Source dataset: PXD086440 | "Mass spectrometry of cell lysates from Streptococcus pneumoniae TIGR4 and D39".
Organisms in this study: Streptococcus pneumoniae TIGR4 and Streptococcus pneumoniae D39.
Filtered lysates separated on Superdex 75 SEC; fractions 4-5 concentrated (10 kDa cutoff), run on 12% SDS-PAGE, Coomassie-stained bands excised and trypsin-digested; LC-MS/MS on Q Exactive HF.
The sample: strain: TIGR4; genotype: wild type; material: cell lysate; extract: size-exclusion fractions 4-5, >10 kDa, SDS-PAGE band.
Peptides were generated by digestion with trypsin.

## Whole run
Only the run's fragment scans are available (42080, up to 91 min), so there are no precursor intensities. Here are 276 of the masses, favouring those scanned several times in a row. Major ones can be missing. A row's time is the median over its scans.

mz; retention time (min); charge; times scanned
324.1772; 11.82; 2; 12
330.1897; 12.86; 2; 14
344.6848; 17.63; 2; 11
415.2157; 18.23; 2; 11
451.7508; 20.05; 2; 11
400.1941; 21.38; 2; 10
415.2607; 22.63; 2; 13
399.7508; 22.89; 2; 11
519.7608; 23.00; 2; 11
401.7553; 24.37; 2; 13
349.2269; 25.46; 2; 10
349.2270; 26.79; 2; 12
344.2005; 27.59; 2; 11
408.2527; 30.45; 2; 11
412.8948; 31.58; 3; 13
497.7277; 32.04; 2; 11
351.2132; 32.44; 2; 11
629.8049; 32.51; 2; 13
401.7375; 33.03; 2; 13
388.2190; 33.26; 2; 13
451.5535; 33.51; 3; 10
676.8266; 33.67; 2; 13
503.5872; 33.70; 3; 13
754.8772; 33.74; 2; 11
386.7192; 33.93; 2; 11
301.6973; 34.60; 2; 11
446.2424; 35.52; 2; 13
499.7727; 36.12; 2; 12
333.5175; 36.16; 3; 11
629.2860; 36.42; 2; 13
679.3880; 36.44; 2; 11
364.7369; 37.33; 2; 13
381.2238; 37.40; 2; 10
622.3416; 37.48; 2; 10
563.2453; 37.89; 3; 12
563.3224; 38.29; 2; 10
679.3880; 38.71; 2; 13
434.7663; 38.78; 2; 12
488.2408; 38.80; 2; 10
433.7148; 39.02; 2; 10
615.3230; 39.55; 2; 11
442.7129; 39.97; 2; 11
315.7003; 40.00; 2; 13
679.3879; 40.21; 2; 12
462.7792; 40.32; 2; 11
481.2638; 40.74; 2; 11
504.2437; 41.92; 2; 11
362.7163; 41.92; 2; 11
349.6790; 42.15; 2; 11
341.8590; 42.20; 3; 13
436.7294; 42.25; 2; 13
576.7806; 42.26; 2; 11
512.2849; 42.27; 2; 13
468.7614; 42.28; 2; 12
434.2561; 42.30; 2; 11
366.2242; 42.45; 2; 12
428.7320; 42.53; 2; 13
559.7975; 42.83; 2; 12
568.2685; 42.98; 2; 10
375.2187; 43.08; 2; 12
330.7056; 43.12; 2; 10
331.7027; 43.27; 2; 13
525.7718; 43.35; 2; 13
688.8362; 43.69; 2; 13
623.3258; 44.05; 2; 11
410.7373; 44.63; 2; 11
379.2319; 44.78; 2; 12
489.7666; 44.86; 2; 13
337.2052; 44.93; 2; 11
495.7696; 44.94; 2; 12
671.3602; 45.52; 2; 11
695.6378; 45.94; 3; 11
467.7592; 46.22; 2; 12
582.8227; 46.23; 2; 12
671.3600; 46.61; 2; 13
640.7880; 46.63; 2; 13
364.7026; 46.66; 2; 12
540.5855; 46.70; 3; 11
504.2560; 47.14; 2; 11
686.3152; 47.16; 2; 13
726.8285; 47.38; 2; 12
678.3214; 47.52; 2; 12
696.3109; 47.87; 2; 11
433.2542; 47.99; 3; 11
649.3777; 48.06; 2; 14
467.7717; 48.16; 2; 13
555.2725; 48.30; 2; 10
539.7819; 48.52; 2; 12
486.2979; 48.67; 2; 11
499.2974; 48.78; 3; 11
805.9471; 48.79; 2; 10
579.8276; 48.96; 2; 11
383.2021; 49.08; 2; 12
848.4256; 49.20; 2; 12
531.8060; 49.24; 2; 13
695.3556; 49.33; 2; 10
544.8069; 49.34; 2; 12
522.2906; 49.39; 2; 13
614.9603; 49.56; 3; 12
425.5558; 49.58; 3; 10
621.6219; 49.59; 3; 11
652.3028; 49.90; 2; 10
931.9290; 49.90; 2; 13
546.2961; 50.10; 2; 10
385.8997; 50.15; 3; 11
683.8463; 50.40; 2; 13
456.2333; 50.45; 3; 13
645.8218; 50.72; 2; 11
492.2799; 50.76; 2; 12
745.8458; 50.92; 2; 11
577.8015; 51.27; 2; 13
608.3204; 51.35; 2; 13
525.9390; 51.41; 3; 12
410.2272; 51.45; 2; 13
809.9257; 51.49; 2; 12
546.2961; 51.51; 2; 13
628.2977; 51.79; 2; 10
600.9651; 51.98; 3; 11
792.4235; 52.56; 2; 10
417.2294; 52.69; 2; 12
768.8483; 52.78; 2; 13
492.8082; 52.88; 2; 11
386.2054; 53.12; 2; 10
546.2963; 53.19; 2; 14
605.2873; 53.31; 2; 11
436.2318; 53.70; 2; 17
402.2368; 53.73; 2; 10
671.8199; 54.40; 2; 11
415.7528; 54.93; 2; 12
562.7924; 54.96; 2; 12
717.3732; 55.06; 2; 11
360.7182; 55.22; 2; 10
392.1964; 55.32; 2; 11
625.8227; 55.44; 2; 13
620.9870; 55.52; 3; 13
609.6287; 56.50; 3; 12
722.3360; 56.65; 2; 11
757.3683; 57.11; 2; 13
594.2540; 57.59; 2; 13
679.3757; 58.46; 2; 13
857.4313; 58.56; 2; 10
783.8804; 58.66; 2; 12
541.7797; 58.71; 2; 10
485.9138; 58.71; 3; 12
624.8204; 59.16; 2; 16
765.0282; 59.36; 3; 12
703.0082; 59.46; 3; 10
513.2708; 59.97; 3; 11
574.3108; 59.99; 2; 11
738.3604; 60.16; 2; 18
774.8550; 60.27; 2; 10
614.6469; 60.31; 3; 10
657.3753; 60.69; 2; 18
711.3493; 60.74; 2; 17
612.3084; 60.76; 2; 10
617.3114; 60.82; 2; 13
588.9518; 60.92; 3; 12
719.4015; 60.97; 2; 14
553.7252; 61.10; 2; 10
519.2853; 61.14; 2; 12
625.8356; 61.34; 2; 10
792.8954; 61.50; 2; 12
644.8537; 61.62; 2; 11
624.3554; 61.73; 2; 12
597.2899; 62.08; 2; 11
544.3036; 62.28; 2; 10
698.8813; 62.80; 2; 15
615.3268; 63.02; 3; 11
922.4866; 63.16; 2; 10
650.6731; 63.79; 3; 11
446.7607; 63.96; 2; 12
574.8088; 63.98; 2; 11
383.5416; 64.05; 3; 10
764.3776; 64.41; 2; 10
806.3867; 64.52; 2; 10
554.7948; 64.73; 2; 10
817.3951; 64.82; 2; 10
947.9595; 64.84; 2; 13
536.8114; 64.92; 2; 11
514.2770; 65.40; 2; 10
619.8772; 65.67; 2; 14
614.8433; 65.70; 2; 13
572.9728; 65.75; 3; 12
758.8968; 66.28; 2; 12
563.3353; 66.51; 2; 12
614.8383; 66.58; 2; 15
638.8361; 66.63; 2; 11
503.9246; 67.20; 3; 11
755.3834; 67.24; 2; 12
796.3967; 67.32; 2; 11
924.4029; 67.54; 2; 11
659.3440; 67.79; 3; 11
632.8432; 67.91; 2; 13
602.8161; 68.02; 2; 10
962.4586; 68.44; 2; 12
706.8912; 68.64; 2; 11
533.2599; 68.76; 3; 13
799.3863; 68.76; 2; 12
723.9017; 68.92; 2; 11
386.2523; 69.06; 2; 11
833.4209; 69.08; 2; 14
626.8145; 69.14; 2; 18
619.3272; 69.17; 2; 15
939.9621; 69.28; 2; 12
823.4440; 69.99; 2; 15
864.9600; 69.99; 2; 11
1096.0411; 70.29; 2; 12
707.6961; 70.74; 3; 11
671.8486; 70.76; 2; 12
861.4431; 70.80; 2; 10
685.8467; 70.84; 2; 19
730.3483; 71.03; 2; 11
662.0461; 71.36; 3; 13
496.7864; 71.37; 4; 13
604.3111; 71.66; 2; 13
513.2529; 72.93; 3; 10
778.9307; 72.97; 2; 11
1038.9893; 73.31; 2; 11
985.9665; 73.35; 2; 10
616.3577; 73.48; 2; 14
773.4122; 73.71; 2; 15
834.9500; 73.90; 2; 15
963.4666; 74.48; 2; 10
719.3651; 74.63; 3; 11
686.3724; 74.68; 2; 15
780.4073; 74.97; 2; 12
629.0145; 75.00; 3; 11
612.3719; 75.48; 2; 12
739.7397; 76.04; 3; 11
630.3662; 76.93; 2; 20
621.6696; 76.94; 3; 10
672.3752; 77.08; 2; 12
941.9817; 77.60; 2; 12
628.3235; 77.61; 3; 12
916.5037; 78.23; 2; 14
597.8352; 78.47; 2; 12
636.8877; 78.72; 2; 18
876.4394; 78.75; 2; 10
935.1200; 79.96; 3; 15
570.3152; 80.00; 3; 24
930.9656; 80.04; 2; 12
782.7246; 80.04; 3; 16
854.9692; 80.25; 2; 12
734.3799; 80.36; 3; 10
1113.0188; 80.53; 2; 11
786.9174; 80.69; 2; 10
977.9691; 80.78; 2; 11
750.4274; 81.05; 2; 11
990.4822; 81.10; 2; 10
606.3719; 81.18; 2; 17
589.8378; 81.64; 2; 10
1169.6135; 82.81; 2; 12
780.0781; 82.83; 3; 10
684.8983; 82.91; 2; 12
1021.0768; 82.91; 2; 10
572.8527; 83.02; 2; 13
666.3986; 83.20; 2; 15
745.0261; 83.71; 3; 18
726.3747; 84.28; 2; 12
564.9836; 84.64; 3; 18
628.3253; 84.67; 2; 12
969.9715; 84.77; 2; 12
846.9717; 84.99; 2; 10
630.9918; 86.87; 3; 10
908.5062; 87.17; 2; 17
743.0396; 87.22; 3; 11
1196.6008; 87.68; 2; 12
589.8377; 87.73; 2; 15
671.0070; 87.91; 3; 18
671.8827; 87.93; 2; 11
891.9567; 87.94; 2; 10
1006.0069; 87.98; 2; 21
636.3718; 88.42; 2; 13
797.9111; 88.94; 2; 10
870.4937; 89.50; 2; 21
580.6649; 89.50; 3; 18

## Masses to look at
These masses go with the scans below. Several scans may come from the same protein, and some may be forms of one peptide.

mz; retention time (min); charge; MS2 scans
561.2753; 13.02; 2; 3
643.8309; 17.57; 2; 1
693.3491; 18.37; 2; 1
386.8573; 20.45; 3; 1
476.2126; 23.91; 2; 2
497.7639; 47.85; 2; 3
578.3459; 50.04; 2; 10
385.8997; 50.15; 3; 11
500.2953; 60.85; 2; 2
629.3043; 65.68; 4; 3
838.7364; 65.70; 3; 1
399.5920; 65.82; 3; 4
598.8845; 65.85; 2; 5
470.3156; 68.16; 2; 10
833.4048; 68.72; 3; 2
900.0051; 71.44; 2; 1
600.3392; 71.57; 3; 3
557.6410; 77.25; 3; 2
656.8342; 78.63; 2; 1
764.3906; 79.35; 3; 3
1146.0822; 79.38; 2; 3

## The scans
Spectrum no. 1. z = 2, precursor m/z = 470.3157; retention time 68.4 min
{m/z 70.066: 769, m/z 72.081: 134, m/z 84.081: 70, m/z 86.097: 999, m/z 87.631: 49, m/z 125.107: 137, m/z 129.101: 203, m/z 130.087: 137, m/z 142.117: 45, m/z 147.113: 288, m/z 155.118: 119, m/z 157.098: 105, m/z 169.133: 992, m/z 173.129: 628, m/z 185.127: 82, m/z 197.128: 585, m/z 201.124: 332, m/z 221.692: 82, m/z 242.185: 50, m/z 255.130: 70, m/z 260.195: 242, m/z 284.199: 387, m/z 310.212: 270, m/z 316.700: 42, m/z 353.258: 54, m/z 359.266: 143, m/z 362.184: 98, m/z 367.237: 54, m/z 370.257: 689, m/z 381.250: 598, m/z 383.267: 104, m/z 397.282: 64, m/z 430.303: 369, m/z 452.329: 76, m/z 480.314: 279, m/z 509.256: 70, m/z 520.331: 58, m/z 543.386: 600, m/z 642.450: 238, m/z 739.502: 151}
Possible peptides: {"LSPVIAVLK": 0.99}
From: Aldehyde-alcohol dehydrogenase (adhE, A0A0H2ZM56)
Peak annotations: L/I immonium at 86.10, int. PV-CO at 169.13, P immonium at 70.07, y7++ at 370.26, a2+ at 173.13, y5+ at 543.39, int. PVIA at 381.25, int. PV at 197.13, int. VIA at 284.20, y4+ at 430.30, b2+ at 201.12, y1+ at 147.11, int. PVIAV at 480.31, int. PVI at 310.21, y2+ at 260.20, y6+ at 642.45, y1-H2O+ at 129.10, y7+ at 739.50, y3+ at 359.27, y1-NH3+ at 130.09, V immonium at 72.08, int. VIAV at 383.27, int. IA at 185.13, K-NH3 immonium at 84.08, int. IAVL at 397.28, y2-H2O+ at 242.19

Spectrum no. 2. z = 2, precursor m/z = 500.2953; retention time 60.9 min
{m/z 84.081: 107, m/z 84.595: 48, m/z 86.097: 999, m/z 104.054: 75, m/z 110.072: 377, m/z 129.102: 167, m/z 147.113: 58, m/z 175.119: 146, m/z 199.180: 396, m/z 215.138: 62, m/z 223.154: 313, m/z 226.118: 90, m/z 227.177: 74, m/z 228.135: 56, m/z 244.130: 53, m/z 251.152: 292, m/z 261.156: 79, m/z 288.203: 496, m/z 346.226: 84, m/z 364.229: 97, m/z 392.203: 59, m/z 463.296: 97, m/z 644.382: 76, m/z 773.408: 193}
Possible peptides: {"IIEQLDLR": 0.98}
From: Aldehyde-alcohol dehydrogenase (adhE, A0A0H2ZM56)
Peak annotations: L/I immonium at 86.10, y2+ at 288.20, a2+ at 199.18, y6+ at 773.41, y1+ at 175.12, y5+ at 644.38, b2+ at 227.18

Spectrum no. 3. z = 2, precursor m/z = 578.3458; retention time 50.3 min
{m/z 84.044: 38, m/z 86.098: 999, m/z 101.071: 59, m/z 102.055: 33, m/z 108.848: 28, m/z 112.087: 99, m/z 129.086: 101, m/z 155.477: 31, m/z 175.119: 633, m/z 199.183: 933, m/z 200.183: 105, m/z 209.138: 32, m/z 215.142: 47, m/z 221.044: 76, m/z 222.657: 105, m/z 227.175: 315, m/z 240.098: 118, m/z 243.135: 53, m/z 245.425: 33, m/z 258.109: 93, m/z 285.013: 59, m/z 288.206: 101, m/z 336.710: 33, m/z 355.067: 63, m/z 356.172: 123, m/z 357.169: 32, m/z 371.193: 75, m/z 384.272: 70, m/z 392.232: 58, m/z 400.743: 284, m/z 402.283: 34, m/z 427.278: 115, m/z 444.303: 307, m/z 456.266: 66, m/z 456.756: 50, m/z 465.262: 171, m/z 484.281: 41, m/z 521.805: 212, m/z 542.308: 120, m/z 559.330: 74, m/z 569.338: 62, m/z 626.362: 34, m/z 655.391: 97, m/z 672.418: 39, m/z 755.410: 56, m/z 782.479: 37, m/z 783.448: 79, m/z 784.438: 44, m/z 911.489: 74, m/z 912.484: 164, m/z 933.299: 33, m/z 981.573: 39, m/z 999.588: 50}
Against scan 2, this peptide measures about 156.10 Da heavier. Shared peaks include scan 2's b2+ and y1+. Moved by the same mass: scan 2's y2+ to 444.30 (y3+ here).
Possible peptides: {"IIEQLDLRR": 0.99}
From: Aldehyde-alcohol dehydrogenase (adhE, A0A0H2ZM56)
Peak annotations: L/I immonium at 86.10, a2+ at 199.18, y1+ at 175.12, b2+ at 227.18, y3+ at 444.30, y6++ at 400.74, y8++ at 521.81, y7++ at 465.26, y7-NH3+ at 912.48, y4-NH3+ at 542.31, int. EQ-H2O at 240.10, y3-NH3+ at 427.28, R-NH3 immonium at 112.09, y5-NH3+ at 655.39, int. EQ at 258.11, y6-NH3+ at 783.45, int. IEQ at 371.19, y4+ at 559.33, y7-H2O+ at 911.49, precursor-H2O++ at 569.34, Q immonium at 101.07, y6-NH3++ at 392.23, int. IE at 243.14, y7-NH3++ at 456.76, b4+ at 484.28, y5+ at 672.42, b8+ at 981.57, E-H2O immonium at 84.04, E immonium at 102.06, y5++ at 336.71

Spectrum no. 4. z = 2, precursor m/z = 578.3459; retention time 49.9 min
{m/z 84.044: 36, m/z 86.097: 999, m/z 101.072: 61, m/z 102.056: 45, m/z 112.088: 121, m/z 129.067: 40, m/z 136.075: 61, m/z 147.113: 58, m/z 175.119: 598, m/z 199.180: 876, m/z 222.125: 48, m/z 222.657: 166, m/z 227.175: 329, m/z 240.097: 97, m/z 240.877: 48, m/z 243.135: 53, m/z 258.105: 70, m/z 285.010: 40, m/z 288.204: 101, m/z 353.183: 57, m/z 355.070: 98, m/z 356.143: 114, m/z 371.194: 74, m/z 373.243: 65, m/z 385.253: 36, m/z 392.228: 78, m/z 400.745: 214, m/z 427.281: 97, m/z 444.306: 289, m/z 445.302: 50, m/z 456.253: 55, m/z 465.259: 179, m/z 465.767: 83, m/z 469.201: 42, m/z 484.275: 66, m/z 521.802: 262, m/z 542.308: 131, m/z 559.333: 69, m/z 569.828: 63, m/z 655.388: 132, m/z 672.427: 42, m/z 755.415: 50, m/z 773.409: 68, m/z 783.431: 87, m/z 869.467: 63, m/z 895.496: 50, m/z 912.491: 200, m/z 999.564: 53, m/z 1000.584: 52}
Same precursor as scan 3 and at about the same time. The peaks in common include scan 3's b4+, y1+, y3+, y4+, y5+, y6++, y7++ and y8++.
Possible peptides: {"IIEQLDLRR": 0.99}
From: Aldehyde-alcohol dehydrogenase (adhE, A0A0H2ZM56)
Peak annotations: L/I immonium at 86.10, a2+ at 199.18, y1+ at 175.12, b2+ at 227.18, y3+ at 444.31, y8++ at 521.80, y6++ at 400.75, y7-NH3+ at 912.49, y7++ at 465.26, y5-NH3+ at 655.39, y4-NH3+ at 542.31, R-NH3 immonium at 112.09, y3-NH3+ at 427.28, y6-NH3++ at 392.23, int. IEQ at 371.19, y4+ at 559.33, b4+ at 484.28, precursor-NH3++ at 569.83, Q immonium at 101.07, int. IEQ-H2O at 353.18, y7-H2O++ at 456.25, int. IE at 243.14, E immonium at 102.06, y5+ at 672.43, E-H2O immonium at 84.04

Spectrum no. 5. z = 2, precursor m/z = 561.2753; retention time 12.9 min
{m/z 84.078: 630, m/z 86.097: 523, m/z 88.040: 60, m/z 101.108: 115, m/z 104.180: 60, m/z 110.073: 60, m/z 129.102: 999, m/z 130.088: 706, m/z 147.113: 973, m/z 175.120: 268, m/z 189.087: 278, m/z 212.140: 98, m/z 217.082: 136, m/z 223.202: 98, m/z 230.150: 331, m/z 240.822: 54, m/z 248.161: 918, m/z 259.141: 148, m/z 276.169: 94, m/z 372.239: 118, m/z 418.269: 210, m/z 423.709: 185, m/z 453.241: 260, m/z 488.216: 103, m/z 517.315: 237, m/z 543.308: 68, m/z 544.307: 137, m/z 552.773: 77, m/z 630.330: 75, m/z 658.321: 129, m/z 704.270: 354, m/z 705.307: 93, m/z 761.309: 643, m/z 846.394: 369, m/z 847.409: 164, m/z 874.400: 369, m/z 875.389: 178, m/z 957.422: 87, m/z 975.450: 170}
Possible peptides: {"SESREDGITK": 0.99}
From: Aldehyde-alcohol dehydrogenase (adhE, A0A0H2ZM56)
Peak annotations: y1-H2O+ at 129.10, y1+ at 147.11, y2+ at 248.16, y1-NH3+ at 130.09, b7+ at 761.31, L/I immonium at 86.10, b8+ at 874.40, a8+ at 846.39, y2-H2O+ at 230.15, a2+ at 189.09, y8++ at 453.24, y4+ at 418.27, b9+ at 975.45, b2+ at 217.08, K immonium at 101.11, b9++ at 488.22, b9-H2O+ at 957.42, precursor-NH3++ at 552.77, D immonium at 88.04

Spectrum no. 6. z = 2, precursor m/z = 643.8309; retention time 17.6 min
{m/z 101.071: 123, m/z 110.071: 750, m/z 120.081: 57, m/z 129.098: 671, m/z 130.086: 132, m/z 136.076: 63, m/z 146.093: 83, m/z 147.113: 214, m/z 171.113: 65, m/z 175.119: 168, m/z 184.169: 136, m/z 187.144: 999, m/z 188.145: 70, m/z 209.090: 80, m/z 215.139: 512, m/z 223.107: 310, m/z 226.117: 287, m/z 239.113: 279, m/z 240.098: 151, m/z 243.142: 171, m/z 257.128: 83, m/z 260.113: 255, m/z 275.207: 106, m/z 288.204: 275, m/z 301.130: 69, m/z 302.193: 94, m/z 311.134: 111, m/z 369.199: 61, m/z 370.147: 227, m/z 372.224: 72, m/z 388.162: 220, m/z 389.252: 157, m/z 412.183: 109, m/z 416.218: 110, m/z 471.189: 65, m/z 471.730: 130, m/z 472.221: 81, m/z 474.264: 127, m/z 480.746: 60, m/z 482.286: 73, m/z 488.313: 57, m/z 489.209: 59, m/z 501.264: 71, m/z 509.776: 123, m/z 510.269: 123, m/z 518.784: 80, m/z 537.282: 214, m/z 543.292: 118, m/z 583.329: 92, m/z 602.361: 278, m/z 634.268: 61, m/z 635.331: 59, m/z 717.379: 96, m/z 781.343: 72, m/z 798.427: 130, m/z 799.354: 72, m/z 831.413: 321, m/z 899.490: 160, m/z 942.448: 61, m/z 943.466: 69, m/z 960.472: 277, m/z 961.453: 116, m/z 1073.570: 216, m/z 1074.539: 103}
Possible peptides: {"SYHTYFVNKK": 0.99}
From: Aldehyde-alcohol dehydrogenase (adhE, A0A0H2ZM56)
Peak annotations: H immonium at 110.07, a2+ at 223.11, b3-H2O+ at 370.15, b3+ at 388.16, y1+ at 147.11, y7+ at 899.49, y3+ at 389.25, y1-NH3+ at 130.09, y8-H2O++ at 509.78, y8-NH3++ at 510.27, y2+ at 275.21, y8++ at 518.78, y3-NH3+ at 372.22, b6+ at 799.35, b6-H2O+ at 781.34, Y immonium at 136.08, b5-H2O+ at 634.27, b4+ at 489.21, F immonium at 120.08, y4+ at 488.31

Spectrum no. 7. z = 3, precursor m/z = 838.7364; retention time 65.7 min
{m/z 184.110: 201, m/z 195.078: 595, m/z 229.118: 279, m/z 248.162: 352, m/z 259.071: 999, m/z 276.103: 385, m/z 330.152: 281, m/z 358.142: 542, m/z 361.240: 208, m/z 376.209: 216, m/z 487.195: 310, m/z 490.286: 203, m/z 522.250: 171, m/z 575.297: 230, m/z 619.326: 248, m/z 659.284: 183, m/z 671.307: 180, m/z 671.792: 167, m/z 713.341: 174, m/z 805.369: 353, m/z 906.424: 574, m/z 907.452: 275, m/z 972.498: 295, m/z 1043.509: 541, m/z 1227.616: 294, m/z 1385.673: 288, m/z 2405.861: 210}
Possible peptides: {"QM(+15.99)VEFNGLGHSAAIHTADEELTK": 0.90}
From: Aldehyde-alcohol dehydrogenase (adhE, A0A0H2ZM56)
Peak annotations: b2-NH3+ at 259.07, y8+ at 906.42, b3-NH3+ at 358.14, y9+ at 1043.51, b2+ at 276.10, y2+ at 248.16, b4-NH3+ at 487.20, y11+ at 1227.62, y13+ at 1385.67, int. VE at 229.12, y5+ at 619.33, y3+ at 361.24, y4+ at 490.29, b13-NH3++ at 671.31, y9++ at 522.25

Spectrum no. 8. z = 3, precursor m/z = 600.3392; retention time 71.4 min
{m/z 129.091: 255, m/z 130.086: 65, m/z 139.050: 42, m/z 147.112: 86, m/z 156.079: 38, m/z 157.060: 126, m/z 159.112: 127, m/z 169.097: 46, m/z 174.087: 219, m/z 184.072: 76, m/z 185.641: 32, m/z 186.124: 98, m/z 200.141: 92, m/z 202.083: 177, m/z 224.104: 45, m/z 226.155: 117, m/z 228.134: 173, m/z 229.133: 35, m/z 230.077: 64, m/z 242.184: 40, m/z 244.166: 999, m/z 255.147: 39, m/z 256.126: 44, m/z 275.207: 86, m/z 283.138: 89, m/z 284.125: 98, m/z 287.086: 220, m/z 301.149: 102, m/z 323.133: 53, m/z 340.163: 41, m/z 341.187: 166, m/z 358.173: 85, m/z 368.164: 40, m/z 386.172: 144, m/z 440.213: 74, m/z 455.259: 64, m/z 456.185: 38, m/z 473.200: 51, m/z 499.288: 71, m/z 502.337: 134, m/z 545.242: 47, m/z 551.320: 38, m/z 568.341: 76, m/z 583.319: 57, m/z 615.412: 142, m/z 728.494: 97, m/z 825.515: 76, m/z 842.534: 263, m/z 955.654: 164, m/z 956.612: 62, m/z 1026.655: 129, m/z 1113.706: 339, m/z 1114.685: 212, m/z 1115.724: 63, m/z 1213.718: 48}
Possible peptides: {"NSVGDNVSAINLLNIKK": 0.99}
From: Aldehyde-alcohol dehydrogenase (adhE, A0A0H2ZM56)
Peak annotations: y10+ at 1113.71, y7+ at 842.53, a2+ at 174.09, b2+ at 202.08, y5+ at 615.41, y4+ at 502.34, y9+ at 1026.66, b3+ at 301.15, b3-NH3+ at 284.13, y6+ at 728.49, b3-H2O+ at 283.14, y1+ at 147.11, y2+ at 275.21, b4+ at 358.17, b2-H2O+ at 184.07, y7-NH3+ at 825.52, y1-NH3+ at 130.09, int. NLLN at 455.26, b5+ at 473.20, b4-H2O+ at 340.16

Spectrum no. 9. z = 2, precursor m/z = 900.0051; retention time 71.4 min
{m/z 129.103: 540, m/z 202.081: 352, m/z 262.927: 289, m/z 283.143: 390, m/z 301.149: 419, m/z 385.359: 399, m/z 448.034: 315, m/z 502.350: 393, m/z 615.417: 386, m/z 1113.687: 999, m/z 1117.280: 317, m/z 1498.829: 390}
The same neutral mass as scan 8, in a different charge state and at about the same time. Recurring here: that scan's b2+, b3+, y5+ and y10+.
Possible peptides: {"NSVGDNVSAINLLNIKK": 0.90}
From: Aldehyde-alcohol dehydrogenase (adhE, A0A0H2ZM56)
Peak annotations: y10+ at 1113.69, y1-H2O+ at 129.10, b3+ at 301.15, b3-H2O+ at 283.14, y5+ at 615.42, b2+ at 202.08

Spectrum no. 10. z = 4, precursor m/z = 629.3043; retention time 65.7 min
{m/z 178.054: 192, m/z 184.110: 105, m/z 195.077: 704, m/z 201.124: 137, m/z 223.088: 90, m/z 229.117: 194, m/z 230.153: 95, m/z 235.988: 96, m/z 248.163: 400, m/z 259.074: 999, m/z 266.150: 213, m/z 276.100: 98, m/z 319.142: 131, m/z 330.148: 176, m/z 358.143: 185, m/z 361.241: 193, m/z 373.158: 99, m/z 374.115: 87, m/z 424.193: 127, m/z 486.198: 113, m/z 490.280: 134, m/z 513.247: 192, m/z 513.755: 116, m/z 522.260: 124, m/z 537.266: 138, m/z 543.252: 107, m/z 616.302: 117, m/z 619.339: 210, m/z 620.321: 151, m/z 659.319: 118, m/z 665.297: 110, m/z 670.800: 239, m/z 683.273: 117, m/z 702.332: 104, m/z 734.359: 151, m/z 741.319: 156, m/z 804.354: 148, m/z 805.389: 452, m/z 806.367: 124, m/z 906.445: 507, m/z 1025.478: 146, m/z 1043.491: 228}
The same neutral mass as scan 7, in a different charge state and at about the same time. The peaks in common include scan 7's b2+, y2+, y3+, y4+, y5+, y8+, y9+ and y9++.
Possible peptides: {"QM(+15.99)VEFNGLGHSAAIHTADEELTK": 0.90}
From: Aldehyde-alcohol dehydrogenase (adhE, A0A0H2ZM56)
Peak annotations: b2-NH3+ at 259.07, y8+ at 906.45, y7+ at 805.39, y2+ at 248.16, b13-H2O++ at 670.80, y9+ at 1043.49, y5+ at 619.34, int. VE at 229.12, y3+ at 361.24, y9-H2O++ at 513.25, b3-NH3+ at 358.14, y6+ at 734.36, y9-H2O+ at 1025.48, int. VE-CO at 201.12, y4+ at 490.28, int. FNG at 319.14, y9++ at 522.26, b4-H2O+ at 486.20, b2+ at 276.10, y2-H2O+ at 230.15

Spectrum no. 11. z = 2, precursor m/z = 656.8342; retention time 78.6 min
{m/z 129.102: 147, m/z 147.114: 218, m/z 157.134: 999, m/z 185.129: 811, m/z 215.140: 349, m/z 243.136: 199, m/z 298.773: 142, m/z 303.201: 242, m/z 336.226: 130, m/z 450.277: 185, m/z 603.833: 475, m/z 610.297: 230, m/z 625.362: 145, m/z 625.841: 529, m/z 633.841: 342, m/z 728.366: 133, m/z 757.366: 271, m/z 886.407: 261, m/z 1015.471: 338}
Possible peptides: {"ALLEEFC(+57.02)FGVK": 0.99}
From: Aldehyde-alcohol dehydrogenase (adhE, A0A0H2ZM56)
Peak annotations: a2+ at 157.13, b2+ at 185.13, y8+ at 1015.47, y6+ at 757.37, y7+ at 886.41, y3+ at 303.20, y5+ at 610.30, y1+ at 147.11, y4+ at 450.28, y1-H2O+ at 129.10

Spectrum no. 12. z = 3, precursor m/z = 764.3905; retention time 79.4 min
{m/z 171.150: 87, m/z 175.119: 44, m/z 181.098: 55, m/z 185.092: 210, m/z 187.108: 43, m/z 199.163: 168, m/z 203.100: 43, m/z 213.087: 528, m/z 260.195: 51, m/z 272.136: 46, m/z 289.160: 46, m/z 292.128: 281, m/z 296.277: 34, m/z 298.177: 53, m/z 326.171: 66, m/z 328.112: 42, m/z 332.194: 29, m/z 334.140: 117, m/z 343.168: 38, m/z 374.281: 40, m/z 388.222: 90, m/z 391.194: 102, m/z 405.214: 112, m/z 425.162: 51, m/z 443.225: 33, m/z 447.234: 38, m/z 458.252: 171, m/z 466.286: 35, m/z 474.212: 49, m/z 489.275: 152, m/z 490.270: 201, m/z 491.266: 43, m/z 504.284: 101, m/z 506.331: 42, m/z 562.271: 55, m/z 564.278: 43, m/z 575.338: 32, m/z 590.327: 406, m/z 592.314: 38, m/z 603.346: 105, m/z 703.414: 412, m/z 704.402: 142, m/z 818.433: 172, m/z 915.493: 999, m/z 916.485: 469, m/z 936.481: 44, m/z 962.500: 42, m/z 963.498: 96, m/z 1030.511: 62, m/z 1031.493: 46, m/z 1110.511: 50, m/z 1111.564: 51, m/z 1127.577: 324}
Possible peptides: {"VVYQIFADVEPDPDITTVNR": 0.99}
From: Aldehyde-alcohol dehydrogenase (adhE, A0A0H2ZM56)
Peak annotations: y8+ at 915.49, int. PD at 213.09, y6+ at 703.41, y5+ at 590.33, y10+ at 1127.58, int. YQ at 292.13, int. PD-CO at 185.09, b4+ at 490.27, y7+ at 818.43, y8++ at 458.25, y4+ at 489.28, int. FAD at 334.14, int. YQI at 405.21, b5+ at 603.35, int. VYQ at 391.19, int. VYQI at 504.28, a2+ at 171.15, int. VEP at 326.17, y9+ at 1030.51, y2+ at 289.16, y2-NH3+ at 272.14, y1+ at 175.12, b8+ at 936.48, y10++ at 564.28, int. DPD at 328.11

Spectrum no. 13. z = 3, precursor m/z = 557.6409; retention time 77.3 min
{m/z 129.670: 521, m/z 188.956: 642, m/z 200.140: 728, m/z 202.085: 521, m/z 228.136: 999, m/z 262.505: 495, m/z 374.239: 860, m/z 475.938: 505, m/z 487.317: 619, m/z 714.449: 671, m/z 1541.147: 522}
Relative to scan 8, this peptide measures about 128.09 Da lighter. Shared peaks include scan 8's b2+. Shifted by that mass: scan 8's y4+ to 374.24 (y3+ here), y5+ to 487.32 (y4+ here), y7+ to 714.45 (y6+ here).
Possible peptides: {"NSVGDNVSAINLLNIK": 0.90}
From: Aldehyde-alcohol dehydrogenase (adhE, A0A0H2ZM56)
Peak annotations: y3+ at 374.24, y6+ at 714.45, y4+ at 487.32, b2+ at 202.09

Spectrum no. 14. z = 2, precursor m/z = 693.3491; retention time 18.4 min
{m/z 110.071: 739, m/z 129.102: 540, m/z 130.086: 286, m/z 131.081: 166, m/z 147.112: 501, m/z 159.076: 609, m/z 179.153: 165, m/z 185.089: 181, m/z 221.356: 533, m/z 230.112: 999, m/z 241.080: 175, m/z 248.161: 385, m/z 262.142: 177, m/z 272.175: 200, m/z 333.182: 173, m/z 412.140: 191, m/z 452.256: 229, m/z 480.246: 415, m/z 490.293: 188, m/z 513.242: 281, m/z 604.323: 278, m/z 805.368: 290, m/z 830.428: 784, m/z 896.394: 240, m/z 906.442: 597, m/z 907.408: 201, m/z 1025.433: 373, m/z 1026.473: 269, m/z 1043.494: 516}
Compared with scan 7, this peptide measures about 1128.50 Da lighter. Recurring here: that scan's y2+, y4+, y8+ and y9+.
Possible peptides: {"SAAIHTADEELTK": 0.99}
From: Aldehyde-alcohol dehydrogenase (adhE, A0A0H2ZM56)
Peak annotations: b3+ at 230.11, H immonium at 110.07, b2+ at 159.08, y8+ at 906.44, y1-H2O+ at 129.10, y9+ at 1043.49, y1+ at 147.11, b5+ at 480.25, y2+ at 248.16, b10+ at 1025.43, y1-NH3+ at 130.09, y9-H2O++ at 513.24, y9-NH3+ at 1026.47, b9+ at 896.39, a5+ at 452.26, y4+ at 490.29, a2+ at 131.08

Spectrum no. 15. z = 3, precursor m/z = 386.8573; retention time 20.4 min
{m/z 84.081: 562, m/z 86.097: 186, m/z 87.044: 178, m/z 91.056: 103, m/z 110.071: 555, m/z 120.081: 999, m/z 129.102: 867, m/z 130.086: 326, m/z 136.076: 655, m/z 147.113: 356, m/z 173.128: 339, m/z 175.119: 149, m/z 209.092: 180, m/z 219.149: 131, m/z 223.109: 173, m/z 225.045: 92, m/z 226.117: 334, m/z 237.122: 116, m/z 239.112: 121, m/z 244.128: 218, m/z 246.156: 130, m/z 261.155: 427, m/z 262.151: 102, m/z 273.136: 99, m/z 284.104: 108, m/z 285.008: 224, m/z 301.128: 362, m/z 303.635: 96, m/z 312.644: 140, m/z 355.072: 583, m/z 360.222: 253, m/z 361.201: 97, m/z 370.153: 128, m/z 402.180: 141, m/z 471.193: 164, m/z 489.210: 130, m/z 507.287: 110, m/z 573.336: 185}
Relative to scan 6, the neutral mass is about 128.10 Da lighter. The peaks in common include that scan's b4+ and y1+. Moved by the same mass: that scan's y3+ to 261.16 (y2+ here), y4+ to 360.22 (y3+ here).
Possible peptides: {"SYHTYFVNK": 0.99}
From: Aldehyde-alcohol dehydrogenase (adhE, A0A0H2ZM56)
Peak annotations: F immonium at 120.08, y1-H2O+ at 129.10, Y immonium at 136.08, K-NH3 immonium at 84.08, H immonium at 110.07, y2+ at 261.16, int. YH at 301.13, y1+ at 147.11, y1-NH3+ at 130.09, y3+ at 360.22, y2-NH3+ at 244.13, a2+ at 223.11, b4-H2O+ at 471.19, b4+ at 489.21, b3-H2O+ at 370.15, int. HT at 239.11, y4+ at 507.29, int. YH-CO at 273.14

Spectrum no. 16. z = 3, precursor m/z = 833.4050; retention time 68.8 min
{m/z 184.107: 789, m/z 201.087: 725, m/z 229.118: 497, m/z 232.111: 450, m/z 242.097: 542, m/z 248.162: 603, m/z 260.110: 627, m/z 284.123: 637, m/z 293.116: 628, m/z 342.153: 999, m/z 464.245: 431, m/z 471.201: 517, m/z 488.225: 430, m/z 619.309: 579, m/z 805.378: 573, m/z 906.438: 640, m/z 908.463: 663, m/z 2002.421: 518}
Against scan 7, the neutral mass is about 15.99 Da lighter. Shared peaks include that scan's y2+ and y8+. Moved by the same mass: scan 7's b2+ to 260.11.
Possible peptides: {"QMVEFNGLGHSAAIHTADEELTK": 0.60}
From: Aldehyde-alcohol dehydrogenase (adhE, A0A0H2ZM56), if the peptide is right
Peak annotations: b3-NH3+ at 342.15, y8+ at 906.44, b2+ at 260.11, y2+ at 248.16, y7+ at 805.38, b2-H2O+ at 242.10, b4-NH3+ at 471.20, int. VE at 229.12, a2+ at 232.11, b4+ at 488.23

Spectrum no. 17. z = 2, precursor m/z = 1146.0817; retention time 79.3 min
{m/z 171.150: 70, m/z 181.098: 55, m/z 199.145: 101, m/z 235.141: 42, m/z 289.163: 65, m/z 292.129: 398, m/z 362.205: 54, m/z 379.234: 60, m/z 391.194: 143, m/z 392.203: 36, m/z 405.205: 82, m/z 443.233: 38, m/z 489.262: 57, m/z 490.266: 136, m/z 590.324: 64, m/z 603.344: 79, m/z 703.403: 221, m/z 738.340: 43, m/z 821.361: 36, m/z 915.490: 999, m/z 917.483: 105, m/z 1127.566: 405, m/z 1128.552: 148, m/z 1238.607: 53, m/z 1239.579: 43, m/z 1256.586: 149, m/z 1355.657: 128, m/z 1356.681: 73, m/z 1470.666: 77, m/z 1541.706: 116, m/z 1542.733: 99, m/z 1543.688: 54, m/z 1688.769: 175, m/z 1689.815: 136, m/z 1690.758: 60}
Same neutral mass as scan 12, in a different charge state and at about the same time. The peaks in common include that scan's b4+, b5+, y2+, y5+, y6+, y8+ and y10+.
Possible peptides: {"VVYQIFADVEPDPDITTVNR": 0.99}
From: Aldehyde-alcohol dehydrogenase (adhE, A0A0H2ZM56)
Peak annotations: y8+ at 915.49, y10+ at 1127.57, int. YQ at 292.13, y6+ at 703.40, int. VYQ at 391.19, b4+ at 490.27, y12+ at 1355.66, b2+ at 199.15, b5+ at 603.34, a2+ at 171.15, y2+ at 289.16, y5+ at 590.32, b3+ at 362.21, y11-H2O+ at 1238.61, y11-NH3+ at 1239.58

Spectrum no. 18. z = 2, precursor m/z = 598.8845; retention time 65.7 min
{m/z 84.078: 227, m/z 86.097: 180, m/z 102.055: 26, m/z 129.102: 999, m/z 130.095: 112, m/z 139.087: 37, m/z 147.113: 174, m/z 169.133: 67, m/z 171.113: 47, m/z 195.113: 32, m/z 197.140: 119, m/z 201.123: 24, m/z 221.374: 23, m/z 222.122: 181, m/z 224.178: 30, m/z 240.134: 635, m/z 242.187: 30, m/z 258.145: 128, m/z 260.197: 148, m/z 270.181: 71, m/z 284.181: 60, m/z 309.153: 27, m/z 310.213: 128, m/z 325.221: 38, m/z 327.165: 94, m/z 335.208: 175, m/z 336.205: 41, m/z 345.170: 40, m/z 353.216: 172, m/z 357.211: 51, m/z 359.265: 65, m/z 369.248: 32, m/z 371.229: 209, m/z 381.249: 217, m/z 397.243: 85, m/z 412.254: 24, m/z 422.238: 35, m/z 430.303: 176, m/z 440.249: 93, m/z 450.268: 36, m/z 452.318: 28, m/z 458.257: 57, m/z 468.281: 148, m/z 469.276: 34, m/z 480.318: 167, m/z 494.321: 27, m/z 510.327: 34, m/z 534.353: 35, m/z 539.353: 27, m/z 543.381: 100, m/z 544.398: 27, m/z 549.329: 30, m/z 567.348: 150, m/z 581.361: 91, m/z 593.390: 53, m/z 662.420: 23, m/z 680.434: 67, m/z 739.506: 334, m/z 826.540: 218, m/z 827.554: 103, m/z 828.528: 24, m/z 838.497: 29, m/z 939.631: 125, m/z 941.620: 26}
Compared with scan 1, the neutral mass is about 257.14 Da heavier. The peaks in common include that scan's y1+, y2+, y3+, y4+, y5+ and y7+. Moved by the same mass: scan 1's b2+ to 458.26 (b4+ here).
Possible peptides: {"EKLSPVIAVLK": 0.99}
From: Aldehyde-alcohol dehydrogenase (adhE, A0A0H2ZM56)
Peak annotations: y1-H2O+ at 129.10, b2-H2O+ at 240.13, y7+ at 739.51, y8+ at 826.54, int. PVIA at 381.25, b3+ at 371.23, L/I immonium at 86.10, y4+ at 430.30, y1+ at 147.11, b3-H2O+ at 353.22, int. PVIAV at 480.32, y2+ at 260.20, b2+ at 258.15, int. PVI at 310.21, y9+ at 939.63, y5+ at 543.38, b4-H2O+ at 440.25, int. LSPV at 397.24, y3+ at 359.27, b4+ at 458.26, int. AV at 171.11, y2-H2O+ at 242.19, b8+ at 838.50, a1+ at 102.06, int. LS at 201.12

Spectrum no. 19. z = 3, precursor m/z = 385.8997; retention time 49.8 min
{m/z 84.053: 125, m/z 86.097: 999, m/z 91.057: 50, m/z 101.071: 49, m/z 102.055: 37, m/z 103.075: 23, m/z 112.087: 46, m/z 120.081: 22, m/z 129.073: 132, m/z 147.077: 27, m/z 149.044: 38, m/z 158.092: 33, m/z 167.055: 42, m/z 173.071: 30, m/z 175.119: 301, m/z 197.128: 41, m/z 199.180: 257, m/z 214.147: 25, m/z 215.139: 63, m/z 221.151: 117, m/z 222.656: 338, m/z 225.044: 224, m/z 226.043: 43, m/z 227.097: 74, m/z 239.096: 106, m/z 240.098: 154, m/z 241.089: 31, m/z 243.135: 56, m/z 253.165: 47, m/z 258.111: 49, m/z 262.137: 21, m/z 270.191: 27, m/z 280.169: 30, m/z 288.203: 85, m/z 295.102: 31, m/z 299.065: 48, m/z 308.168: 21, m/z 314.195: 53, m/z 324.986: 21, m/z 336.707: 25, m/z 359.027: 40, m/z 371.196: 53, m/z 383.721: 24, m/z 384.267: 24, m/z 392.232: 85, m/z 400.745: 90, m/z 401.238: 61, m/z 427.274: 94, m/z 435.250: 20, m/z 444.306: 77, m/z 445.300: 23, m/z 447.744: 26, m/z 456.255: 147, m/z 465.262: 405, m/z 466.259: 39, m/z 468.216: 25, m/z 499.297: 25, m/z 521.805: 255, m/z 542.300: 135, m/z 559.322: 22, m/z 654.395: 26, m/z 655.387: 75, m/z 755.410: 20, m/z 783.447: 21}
Same neutral mass as scan 4, at another charge and at about the same time. The peaks in common include that scan's y1+, y3+, y6++, y7++ and y8++.
Possible peptides: {"IIEQLDLRR": 0.99}
From: Aldehyde-alcohol dehydrogenase (adhE, A0A0H2ZM56)
Peak annotations: L/I immonium at 86.10, y7++ at 465.26, y3++ at 222.66, y1+ at 175.12, a2+ at 199.18, y8++ at 521.81, int. EQ-H2O at 240.10, y7-H2O++ at 456.26, y4-NH3+ at 542.30, y3-NH3+ at 427.27, y6++ at 400.75, y6-NH3++ at 392.23, y3+ at 444.31, y5-NH3+ at 655.39, int. IE-CO at 215.14, int. IE at 243.14, int. IEQ at 371.20, y2-NH3+ at 314.20, Q immonium at 101.07, int. EQ at 258.11, R-NH3 immonium at 112.09, b4-H2O+ at 466.26, E immonium at 102.06, y1-NH3+ at 158.09, y4++ at 280.17, int. LR at 270.19, y5++ at 336.71, y6-NH3+ at 783.45

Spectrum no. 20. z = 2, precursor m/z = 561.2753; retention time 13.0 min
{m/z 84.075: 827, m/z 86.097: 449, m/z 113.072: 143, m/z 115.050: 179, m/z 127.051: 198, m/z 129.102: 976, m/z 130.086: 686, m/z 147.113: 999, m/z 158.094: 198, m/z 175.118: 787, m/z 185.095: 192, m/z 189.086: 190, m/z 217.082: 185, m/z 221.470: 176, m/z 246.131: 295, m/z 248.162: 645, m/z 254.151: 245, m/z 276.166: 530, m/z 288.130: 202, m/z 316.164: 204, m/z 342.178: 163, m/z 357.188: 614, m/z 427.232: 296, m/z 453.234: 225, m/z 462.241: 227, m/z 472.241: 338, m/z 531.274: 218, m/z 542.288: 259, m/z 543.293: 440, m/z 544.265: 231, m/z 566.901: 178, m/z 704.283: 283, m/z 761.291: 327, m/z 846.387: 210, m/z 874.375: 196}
The same precursor as scan 5 and at about the same time. The peaks in common include scan 5's b2+, b7+, y1+, y2+ and y8++.
Possible peptides: {"SESREDGITK": 0.99}
From: Aldehyde-alcohol dehydrogenase (adhE, A0A0H2ZM56)
Peak annotations: y1+ at 147.11, y1-H2O+ at 129.10, y1-NH3+ at 130.09, y2+ at 248.16, L/I immonium at 86.10, b7+ at 761.29, b6+ at 704.28, y8++ at 453.23, b8+ at 874.38, a2+ at 189.09, b2+ at 217.08

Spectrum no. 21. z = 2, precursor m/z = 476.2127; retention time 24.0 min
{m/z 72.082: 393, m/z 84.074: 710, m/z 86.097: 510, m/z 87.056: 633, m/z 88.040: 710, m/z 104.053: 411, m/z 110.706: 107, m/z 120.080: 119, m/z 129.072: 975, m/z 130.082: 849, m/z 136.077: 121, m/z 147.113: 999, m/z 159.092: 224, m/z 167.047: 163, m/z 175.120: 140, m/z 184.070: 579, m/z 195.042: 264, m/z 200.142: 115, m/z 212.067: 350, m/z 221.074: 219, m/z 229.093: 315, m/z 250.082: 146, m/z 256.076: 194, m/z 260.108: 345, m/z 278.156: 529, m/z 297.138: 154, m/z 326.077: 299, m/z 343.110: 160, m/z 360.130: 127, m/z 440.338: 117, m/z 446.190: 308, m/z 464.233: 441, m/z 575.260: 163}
Possible peptides: {"NNMQWMK": 0.95}
From: Aldehyde-alcohol dehydrogenase (adhE, A0A0H2ZM56)
Peak annotations: y1+ at 147.11, a1+ at 87.06, y2+ at 278.16, y3+ at 464.23, M immonium at 104.05, b2-NH3+ at 212.07, b2+ at 229.09, W immonium at 159.09, y4-NH3+ at 575.26, b3-NH3+ at 343.11, b3+ at 360.13

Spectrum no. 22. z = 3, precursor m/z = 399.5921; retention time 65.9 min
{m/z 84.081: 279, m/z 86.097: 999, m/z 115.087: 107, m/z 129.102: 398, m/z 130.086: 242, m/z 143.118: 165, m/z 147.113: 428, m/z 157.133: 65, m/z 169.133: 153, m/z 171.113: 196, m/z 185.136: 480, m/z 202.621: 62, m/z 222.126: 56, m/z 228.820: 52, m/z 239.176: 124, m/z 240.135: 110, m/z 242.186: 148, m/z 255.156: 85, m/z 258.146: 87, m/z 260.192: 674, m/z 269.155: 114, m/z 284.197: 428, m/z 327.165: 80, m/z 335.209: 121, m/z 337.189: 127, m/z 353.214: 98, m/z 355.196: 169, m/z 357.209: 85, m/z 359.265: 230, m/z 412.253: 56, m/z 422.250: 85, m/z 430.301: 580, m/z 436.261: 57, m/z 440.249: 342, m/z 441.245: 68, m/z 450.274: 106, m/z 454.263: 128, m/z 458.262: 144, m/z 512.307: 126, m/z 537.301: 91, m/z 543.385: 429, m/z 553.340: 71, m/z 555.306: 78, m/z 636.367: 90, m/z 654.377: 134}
The same neutral mass as scan 18, at another charge and at about the same time. Shared peaks include that scan's b2+, b4+, y1+, y2+, y3+, y4+ and y5+.
Possible peptides: {"EKLSPVIAVLK": 0.99}
From: Aldehyde-alcohol dehydrogenase (adhE, A0A0H2ZM56)
Peak annotations: L/I immonium at 86.10, y2+ at 260.19, y4+ at 430.30, y5+ at 543.39, y1+ at 147.11, int. VIA at 284.20, y1-H2O+ at 129.10, b4-H2O+ at 440.25, K-NH3 immonium at 84.08, y1-NH3+ at 130.09, y3+ at 359.27, int. AV at 171.11, int. AV-CO at 143.12, y2-H2O+ at 242.19, b4+ at 458.26, b6+ at 654.38, b5-H2O++ at 269.16, b2-H2O+ at 240.14, b3-H2O+ at 353.21, b5-H2O+ at 537.30, b6-H2O+ at 636.37, b2+ at 258.15, b5+ at 555.31

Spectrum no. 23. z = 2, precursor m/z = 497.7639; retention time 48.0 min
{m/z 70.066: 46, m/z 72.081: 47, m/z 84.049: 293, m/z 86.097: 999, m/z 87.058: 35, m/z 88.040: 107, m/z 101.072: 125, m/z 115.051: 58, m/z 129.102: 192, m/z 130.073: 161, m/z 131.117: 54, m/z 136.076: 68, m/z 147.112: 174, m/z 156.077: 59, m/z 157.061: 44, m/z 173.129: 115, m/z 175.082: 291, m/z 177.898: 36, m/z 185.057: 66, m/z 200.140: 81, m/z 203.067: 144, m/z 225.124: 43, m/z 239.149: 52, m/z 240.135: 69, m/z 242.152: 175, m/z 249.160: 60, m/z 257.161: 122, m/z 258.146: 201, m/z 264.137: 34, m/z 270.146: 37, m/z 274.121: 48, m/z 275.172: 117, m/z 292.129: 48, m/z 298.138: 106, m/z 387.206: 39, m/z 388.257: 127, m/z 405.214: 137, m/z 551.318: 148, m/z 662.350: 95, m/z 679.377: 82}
Possible peptides: {"DSIQYLQK": 0.99}
From: Aldehyde-alcohol dehydrogenase (adhE, A0A0H2ZM56)
Peak annotations: L/I immonium at 86.10, y2-NH3+ at 258.15, y1-H2O+ at 129.10, int. IQ at 242.15, y1+ at 147.11, y4+ at 551.32, b2+ at 203.07, int. IQY at 405.21, y3+ at 388.26, Q immonium at 101.07, y2-H2O+ at 257.16, y2+ at 275.17, a1+ at 88.04, b3-H2O+ at 298.14, y5-NH3+ at 662.35, y5+ at 679.38, Y immonium at 136.08, b2-H2O+ at 185.06, int. QY at 292.13

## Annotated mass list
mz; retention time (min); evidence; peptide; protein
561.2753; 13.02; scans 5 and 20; SESREDGITK; adhE
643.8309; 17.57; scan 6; SYHTYFVNKK; adhE
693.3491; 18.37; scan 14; SAAIHTADEELTK; adhE
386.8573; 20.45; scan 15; SYHTYFVNK; adhE
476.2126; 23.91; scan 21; NNMQWMK; adhE
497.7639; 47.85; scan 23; DSIQYLQK; adhE
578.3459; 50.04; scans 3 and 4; IIEQLDLRR; adhE
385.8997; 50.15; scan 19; IIEQLDLRR; adhE
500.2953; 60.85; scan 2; IIEQLDLR; adhE
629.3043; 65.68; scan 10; QM(+15.99)VEFNGLGHSAAIHTADEELTK; adhE
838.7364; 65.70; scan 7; QM(+15.99)VEFNGLGHSAAIHTADEELTK; adhE
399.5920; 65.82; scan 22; EKLSPVIAVLK; adhE
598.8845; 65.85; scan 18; EKLSPVIAVLK; adhE
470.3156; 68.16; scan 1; LSPVIAVLK; adhE
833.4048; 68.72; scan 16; QMVEFNGLGHSAAIHTADEELTK (uncertain); adhE, if the peptide is right
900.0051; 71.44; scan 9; NSVGDNVSAINLLNIKK; adhE
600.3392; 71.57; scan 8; NSVGDNVSAINLLNIKK; adhE
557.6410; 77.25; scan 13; NSVGDNVSAINLLNIK; adhE
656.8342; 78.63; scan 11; ALLEEFC(+57.02)FGVK; adhE
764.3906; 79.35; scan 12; VVYQIFADVEPDPDITTVNR; adhE
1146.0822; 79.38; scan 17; VVYQIFADVEPDPDITTVNR; adhE

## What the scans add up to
- Scans 1, 2, 3, 4, 5, 6, 7, 8, 9, 10, 11, 12, 13, 14, 15, 17, 18, 19, 20, 21, 22 and 23: 15 peptides of Aldehyde-alcohol dehydrogenase (adhE, A0A0H2ZM56). These scans cover residues 279-288, 291-301, 355-375, 378-400, 443-459, 465-471, 481-488, 512-520 and 523-542 of its 883 residues. Scan 16 may belong here too.